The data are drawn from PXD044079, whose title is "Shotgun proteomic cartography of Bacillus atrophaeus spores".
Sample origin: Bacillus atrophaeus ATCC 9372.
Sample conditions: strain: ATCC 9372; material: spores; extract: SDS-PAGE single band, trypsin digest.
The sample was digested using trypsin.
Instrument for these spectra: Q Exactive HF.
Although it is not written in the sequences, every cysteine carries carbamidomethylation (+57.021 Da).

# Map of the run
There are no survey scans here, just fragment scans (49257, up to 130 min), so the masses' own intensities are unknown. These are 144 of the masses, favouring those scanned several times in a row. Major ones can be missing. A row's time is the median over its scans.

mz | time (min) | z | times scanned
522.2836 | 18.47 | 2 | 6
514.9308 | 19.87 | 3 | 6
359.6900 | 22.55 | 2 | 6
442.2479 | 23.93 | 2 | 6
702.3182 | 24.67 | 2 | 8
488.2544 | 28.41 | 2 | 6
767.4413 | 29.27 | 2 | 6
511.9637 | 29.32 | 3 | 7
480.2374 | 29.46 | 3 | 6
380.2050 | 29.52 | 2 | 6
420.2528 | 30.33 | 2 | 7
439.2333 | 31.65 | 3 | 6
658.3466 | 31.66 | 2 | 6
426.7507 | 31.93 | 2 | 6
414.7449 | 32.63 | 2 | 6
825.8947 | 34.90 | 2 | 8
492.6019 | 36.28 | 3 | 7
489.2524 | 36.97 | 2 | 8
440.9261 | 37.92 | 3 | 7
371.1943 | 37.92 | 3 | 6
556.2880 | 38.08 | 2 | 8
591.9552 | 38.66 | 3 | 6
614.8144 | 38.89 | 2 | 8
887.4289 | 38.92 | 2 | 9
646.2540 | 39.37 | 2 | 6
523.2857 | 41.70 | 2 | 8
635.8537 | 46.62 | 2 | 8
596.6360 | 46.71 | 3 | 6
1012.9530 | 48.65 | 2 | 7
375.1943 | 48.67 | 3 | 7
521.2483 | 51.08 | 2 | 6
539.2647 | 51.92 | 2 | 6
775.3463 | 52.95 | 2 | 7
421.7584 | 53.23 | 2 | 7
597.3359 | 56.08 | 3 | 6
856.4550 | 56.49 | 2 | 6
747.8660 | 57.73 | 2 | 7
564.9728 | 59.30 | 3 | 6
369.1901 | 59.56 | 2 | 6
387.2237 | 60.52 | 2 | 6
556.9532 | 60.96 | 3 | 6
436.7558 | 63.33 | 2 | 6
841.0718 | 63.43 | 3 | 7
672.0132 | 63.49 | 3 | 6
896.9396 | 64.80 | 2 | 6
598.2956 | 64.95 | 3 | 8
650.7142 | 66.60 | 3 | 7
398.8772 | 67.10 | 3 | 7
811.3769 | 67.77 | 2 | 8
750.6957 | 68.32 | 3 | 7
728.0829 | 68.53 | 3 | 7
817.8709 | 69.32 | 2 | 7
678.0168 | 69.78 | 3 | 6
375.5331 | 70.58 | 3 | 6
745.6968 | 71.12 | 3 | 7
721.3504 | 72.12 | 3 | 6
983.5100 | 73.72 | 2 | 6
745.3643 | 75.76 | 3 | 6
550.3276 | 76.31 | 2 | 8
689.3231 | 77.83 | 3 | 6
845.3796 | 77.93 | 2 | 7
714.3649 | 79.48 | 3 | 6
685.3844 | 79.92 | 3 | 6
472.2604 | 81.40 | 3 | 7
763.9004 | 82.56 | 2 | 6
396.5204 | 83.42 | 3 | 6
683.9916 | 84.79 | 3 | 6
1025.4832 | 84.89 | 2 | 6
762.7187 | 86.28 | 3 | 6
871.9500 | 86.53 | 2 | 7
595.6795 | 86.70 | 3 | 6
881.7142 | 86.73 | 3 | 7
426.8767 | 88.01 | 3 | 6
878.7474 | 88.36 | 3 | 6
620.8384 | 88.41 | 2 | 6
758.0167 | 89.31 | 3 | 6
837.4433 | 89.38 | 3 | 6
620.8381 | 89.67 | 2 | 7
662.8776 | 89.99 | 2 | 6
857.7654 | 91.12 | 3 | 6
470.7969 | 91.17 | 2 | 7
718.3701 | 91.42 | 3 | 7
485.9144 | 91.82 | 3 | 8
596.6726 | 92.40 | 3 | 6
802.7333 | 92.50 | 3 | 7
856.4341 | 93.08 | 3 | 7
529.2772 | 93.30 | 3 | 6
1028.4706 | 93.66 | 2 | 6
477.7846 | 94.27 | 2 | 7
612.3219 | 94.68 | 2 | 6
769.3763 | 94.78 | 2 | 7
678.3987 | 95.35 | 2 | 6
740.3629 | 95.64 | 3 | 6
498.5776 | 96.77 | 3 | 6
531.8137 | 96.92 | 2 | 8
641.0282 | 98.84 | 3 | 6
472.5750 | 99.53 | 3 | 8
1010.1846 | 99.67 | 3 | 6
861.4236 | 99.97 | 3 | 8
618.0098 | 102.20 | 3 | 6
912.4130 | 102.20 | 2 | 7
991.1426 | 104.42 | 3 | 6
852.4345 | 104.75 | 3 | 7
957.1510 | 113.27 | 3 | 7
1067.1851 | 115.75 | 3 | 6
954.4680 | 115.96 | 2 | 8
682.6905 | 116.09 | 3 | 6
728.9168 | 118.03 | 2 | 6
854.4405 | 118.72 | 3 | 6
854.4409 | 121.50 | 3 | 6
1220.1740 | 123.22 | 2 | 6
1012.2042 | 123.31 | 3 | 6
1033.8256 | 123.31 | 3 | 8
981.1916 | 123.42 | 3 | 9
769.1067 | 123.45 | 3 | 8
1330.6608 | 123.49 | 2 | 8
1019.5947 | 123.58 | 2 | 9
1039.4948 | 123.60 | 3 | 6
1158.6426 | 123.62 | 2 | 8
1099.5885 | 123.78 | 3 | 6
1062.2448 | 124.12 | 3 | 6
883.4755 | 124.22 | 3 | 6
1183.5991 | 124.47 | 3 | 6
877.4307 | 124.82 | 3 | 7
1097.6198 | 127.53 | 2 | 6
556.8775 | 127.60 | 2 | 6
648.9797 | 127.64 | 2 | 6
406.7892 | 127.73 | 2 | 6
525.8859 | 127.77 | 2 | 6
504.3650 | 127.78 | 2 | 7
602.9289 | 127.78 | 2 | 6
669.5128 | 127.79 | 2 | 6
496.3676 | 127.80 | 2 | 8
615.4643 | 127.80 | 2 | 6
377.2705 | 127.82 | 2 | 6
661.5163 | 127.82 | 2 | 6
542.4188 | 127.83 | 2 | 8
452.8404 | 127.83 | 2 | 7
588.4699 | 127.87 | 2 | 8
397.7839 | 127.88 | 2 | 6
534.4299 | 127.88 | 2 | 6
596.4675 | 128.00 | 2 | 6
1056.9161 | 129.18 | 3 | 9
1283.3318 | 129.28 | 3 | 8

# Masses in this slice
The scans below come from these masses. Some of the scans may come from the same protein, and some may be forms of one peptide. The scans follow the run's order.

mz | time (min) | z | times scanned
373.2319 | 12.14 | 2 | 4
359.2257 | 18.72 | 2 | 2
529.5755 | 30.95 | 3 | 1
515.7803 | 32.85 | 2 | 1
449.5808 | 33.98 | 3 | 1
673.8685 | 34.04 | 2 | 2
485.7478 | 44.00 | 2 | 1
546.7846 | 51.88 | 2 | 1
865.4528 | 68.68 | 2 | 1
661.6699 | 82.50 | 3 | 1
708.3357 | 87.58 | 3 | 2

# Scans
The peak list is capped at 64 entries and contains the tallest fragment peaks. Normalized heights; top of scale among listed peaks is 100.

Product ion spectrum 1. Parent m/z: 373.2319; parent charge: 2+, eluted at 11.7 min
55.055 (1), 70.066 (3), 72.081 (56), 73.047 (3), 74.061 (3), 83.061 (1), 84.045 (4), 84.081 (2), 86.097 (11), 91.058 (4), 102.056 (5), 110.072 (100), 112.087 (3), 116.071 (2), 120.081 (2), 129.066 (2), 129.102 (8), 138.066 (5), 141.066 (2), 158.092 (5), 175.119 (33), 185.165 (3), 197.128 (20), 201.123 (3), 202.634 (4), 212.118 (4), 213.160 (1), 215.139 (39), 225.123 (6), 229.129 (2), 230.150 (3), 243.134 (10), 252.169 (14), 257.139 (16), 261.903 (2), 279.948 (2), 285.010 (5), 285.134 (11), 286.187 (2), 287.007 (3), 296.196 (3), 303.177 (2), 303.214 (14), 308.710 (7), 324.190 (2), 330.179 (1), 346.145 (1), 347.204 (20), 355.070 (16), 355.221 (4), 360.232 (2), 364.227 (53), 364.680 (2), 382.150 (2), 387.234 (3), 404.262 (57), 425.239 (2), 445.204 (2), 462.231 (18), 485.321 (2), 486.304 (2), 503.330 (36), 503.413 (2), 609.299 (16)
Matched peaks:
imm(V)	72.081
a1	74.061
imm(L/I)	86.097
imm(R-NH3)	112.087
y1-NH3	158.092
y1	175.119
b2-H2O	197.128
b2	215.139
parent-H2O(2+)	364.227
First choice: TILVGSR
Estimated confidence: 70%
Close rivals: other (30%)

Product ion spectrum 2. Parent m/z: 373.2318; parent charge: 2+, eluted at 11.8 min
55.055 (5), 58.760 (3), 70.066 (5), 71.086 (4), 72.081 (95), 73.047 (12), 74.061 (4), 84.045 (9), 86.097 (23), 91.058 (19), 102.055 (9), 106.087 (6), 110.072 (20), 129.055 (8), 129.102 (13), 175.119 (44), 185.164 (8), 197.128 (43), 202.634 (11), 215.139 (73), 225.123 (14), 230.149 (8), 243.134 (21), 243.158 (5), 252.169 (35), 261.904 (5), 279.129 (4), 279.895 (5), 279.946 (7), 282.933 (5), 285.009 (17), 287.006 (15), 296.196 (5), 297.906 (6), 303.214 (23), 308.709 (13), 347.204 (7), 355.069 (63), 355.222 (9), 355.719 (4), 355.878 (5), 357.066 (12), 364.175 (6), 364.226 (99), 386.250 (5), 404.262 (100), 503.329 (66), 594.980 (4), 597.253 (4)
Matched peaks:
imm(V)	72.081
a1	74.061
imm(L/I)	86.097
y1	175.119
b2-H2O	197.128
b2	215.139
parent-H2O(2+)	364.226
First choice: TILVGSR
Estimated confidence: 75%
Close rivals: other (25%)

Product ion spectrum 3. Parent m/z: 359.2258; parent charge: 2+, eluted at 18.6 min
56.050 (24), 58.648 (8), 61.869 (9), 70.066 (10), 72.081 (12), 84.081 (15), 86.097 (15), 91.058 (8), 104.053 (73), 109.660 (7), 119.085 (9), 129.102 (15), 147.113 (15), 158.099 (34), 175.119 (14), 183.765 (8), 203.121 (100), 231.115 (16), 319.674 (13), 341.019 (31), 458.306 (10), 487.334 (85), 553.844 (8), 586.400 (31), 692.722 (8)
Matched peaks: none
First choice: no reliable match

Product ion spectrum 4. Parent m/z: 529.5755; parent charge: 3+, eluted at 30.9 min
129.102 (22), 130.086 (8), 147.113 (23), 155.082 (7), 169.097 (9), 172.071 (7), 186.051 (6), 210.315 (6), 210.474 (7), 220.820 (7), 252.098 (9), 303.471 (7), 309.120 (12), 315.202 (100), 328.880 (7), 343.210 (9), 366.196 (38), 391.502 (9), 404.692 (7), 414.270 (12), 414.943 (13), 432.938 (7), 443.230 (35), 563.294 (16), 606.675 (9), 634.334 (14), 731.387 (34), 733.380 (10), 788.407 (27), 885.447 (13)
Matched peaks: none
First choice: no reliable match
A peptide near this m/z would explain some peaks: GNPGPAGYPAR (2+, m/z 528.77): b2 172.071, y3 343.210, y5 563.294, y6 634.334, y7 731.387, y8 788.407

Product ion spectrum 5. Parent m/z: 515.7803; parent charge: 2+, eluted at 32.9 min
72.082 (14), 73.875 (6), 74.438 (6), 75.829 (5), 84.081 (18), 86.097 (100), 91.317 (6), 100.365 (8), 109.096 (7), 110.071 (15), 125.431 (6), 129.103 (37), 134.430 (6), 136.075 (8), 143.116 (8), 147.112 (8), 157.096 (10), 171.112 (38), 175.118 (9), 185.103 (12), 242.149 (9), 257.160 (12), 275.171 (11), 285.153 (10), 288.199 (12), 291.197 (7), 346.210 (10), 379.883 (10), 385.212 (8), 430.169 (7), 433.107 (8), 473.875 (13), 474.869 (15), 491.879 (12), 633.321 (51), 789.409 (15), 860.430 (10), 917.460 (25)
Matched peaks:
imm(V)	72.082
imm(K-NH3)	84.081
imm(L/I)	86.097
y1-H2O	129.103
a2	143.116
y1	147.112
int(GV)	157.096
b2	171.112
b3	242.149
y3-H2O	257.160
y3	275.171
int(GAGV)	285.153
y4	346.210
y7	633.321
y9	789.409
y11	917.460
First choice: IGAGVSAEAAGK
Estimated confidence: 99%

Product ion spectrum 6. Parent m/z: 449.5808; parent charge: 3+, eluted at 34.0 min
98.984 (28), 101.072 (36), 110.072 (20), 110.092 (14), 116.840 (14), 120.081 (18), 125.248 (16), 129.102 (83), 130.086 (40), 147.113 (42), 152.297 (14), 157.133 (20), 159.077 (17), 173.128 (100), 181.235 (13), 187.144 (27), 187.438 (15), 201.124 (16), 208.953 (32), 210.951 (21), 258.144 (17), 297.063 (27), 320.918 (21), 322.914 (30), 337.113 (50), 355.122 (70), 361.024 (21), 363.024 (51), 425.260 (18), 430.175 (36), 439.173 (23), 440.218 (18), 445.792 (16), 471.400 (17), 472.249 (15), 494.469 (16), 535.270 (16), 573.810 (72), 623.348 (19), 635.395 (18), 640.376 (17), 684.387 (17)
Matched peaks:
imm(Q)	101.072
y1-H2O	129.102
y1-NH3	130.086
y1	147.113
a2	173.128
b2	201.124
b4	472.249
y5	535.270
y10(2+)	573.810
y11(2+)	623.348
First choice: TVDRIVQETSAK
Estimated confidence: 90%

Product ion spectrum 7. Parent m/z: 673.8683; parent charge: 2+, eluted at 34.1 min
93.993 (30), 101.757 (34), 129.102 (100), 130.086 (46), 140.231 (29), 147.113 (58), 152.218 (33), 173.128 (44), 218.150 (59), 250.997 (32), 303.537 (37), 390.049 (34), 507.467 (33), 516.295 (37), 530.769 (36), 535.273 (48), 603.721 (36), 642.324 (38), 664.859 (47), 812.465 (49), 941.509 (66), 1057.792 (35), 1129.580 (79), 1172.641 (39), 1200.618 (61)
Matched peaks:
y1-H2O	129.102
y1-NH3	130.086
y1	147.113
a2	173.128
y2	218.150
y9(2+)	516.295
y5	535.273
parent-H2O(2+)	664.859
b7	812.465
b8	941.509
b10	1129.580
b11	1200.618
First choice: TVDRIVQETSAK
Estimated confidence: 90%

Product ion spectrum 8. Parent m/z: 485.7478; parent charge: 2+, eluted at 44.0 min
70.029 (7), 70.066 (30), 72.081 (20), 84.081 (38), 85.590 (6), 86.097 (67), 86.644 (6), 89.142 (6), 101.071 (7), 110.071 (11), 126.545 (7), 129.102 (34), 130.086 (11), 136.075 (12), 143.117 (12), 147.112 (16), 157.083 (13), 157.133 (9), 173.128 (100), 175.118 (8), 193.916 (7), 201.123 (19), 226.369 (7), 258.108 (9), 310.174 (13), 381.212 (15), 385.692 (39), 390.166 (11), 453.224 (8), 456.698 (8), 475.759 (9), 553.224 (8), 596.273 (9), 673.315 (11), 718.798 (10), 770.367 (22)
Matched peaks:
imm(P)	70.066
imm(V)	72.081
imm(K-NH3)	84.081
y1-H2O	129.102
y1-NH3	130.086
imm(Y)	136.075
y1	147.112
a2	173.128
b2	201.123
y3	381.212
y6(2+)	385.692
int(PYE)	390.166
int(PYEY)	553.224
y5	673.315
y6	770.367
First choice: TVPYEYAK
Estimated confidence: 98%

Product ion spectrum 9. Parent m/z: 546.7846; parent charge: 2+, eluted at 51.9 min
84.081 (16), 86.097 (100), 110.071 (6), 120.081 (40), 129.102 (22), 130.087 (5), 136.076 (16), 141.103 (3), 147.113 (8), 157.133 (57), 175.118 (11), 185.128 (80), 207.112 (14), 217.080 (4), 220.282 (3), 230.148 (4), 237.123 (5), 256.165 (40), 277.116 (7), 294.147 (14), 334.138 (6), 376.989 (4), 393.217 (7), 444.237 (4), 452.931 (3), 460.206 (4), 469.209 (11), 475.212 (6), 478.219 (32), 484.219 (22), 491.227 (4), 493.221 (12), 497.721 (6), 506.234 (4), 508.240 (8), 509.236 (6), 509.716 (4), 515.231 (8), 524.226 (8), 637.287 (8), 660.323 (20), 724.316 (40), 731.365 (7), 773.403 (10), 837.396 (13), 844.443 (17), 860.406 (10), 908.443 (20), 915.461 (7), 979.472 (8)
Matched peaks:
imm(K-NH3)	84.081
imm(L/I)	86.097
y1-H2O	129.102
y1-NH3	130.087
y1	147.113
a2	157.133
b2	185.128
int(SE)	217.080
y2-CH4SO	230.148
b3	256.165
y2	294.147
y3	393.217
y4	508.240
y5	637.287
y6-CH4SO	660.323
y6	724.316
y7-CH4SO	773.403
y7	837.396
y8-CH4SO	844.443
y8	908.443
y9	979.472
First choice: LAALSEDVM(+15.99)K
Estimated confidence: 99%

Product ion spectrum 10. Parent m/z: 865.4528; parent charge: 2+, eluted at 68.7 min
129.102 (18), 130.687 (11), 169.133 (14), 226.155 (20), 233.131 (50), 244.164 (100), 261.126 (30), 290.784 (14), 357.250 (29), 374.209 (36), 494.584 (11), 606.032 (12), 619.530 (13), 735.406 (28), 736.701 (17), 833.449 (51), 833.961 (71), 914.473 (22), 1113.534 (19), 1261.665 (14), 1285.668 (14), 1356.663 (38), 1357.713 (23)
Matched peaks:
y1-H2O	129.102
y2-H2O	226.155
a2	233.131
y2	244.164
b2	261.126
y3	357.250
b3	374.209
y13(2+)	735.406
parent-CH4SO(2+)	833.449
y8	914.473
y11	1285.668
First choice: M(+15.99)ILAENKEEAIDLPK
Estimated confidence: 90%

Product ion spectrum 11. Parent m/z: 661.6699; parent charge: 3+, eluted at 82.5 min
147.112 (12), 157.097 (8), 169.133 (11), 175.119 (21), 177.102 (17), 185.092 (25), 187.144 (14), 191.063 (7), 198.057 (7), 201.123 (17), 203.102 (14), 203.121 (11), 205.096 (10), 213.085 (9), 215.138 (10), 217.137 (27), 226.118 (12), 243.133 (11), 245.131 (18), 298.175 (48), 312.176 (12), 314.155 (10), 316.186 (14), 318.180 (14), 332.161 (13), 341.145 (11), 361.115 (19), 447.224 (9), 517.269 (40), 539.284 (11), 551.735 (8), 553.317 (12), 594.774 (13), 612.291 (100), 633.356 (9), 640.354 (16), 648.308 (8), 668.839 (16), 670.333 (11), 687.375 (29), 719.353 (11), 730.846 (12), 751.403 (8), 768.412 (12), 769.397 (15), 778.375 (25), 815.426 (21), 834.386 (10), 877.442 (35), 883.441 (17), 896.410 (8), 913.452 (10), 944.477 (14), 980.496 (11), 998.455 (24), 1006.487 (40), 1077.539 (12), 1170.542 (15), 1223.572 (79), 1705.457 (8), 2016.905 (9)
Matched peaks:
y1	175.119
b2-H2O	185.092
b2	203.102
b3-H2O	298.175
y2	312.176
int(MVT-H2O)	314.155
b3	316.186
int(MVT)	332.161
int(PQD)	341.145
b4	447.224
y5	553.317
y11(2+)	612.291
y6	640.354
y12(2+)	668.839
y13(2+)	719.353
y7	768.412
y8	883.441
y9	998.455
y11	1223.572
First choice: TTLMVTLPQDDQSGALHR
Estimated confidence: 99%
Probable second peptide in the scan: GFIEVCQIETK (2+, m/z 662.34): y1 147.112, b2 205.096, b3 318.180, y6 778.375, y7 877.442, y8 1006.487

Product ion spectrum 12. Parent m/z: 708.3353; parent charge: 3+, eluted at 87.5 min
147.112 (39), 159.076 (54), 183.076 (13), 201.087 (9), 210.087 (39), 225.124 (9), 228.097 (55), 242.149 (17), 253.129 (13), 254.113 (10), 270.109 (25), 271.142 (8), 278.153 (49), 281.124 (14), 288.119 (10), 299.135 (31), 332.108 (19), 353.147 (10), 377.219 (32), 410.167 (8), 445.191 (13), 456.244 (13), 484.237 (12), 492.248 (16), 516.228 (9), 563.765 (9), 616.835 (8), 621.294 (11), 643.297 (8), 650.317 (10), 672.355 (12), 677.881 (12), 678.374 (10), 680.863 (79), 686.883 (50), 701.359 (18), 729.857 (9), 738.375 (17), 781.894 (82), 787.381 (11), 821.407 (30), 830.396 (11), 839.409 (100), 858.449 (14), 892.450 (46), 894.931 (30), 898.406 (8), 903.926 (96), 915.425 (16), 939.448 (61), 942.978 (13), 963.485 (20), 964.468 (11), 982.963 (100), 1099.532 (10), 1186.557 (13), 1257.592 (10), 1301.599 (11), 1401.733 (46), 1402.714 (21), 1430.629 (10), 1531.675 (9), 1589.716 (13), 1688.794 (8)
Matched peaks:
y1	147.112
b2	159.076
int(AE-H2O)	183.076
int(AE)	201.087
b3-H2O	228.097
int(SAE-H2O)	270.109
y2	278.153
int(SAE)	288.119
b4-H2O	299.135
int(EDS)	332.108
y3	377.219
int(LSED)	445.191
y4	492.248
y11(2+)	616.835
y5	621.294
y12-NH3(2+)	672.355
y12(2+)	680.863
y13-NH3(2+)	729.857
y13(2+)	738.375
y14(2+)	781.894
y7	821.407
y15-H2O(2+)	830.396
y15(2+)	839.409
y8	892.450
y16-H2O(2+)	894.931
y16(2+)	903.926
y17(2+)	939.448
y9	963.485
y18(2+)	982.963
First choice: GTSAEDSDQRLAALSEDVMK
Estimated confidence: 99%

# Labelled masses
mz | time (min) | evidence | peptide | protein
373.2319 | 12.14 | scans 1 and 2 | TILVGSR (uncertain) | Copper-exporting P-type ATPase (A0ABN3ZDS4), if the peptide is right
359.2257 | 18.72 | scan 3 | unassigned | -
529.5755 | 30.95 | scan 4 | unassigned | -
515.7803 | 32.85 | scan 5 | IGAGVSAEAAGK | Copper-exporting P-type ATPase (A0ABN3ZDS4)
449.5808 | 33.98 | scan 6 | TVDRIVQETSAK | Phosphoglucomutase (A0ABN3Z9K5)
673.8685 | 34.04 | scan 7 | TVDRIVQETSAK | Phosphoglucomutase (A0ABN3Z9K5)
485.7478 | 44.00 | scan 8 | TVPYEYAK | pheA
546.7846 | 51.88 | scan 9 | LAALSEDVM(+15.99)K | Phosphoglucomutase (A0ABN3Z9K5)
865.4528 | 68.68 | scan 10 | M(+15.99)ILAENKEEAIDLPK | Phosphoglucomutase (A0ABN3Z9K5)
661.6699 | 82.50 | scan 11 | TTLMVTLPQDDQSGALHR | pheA
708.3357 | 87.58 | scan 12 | GTSAEDSDQRLAALSEDVMK | Phosphoglucomutase (A0ABN3Z9K5)

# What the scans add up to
- Scans 6, 7, 9, 10 and 12: 4 peptides of Phosphoglucomutase (BATR1942_02255, A0ABN3Z9K5). These scans cover residues 504-518 and 551-582 of its 582 residues.
- Scans 8 and 11: 2 peptides of Prephenate dehydratase (pheA, A0ABM5LZE9). These scans cover residues 123-130 and 201-218 of its 285 residues.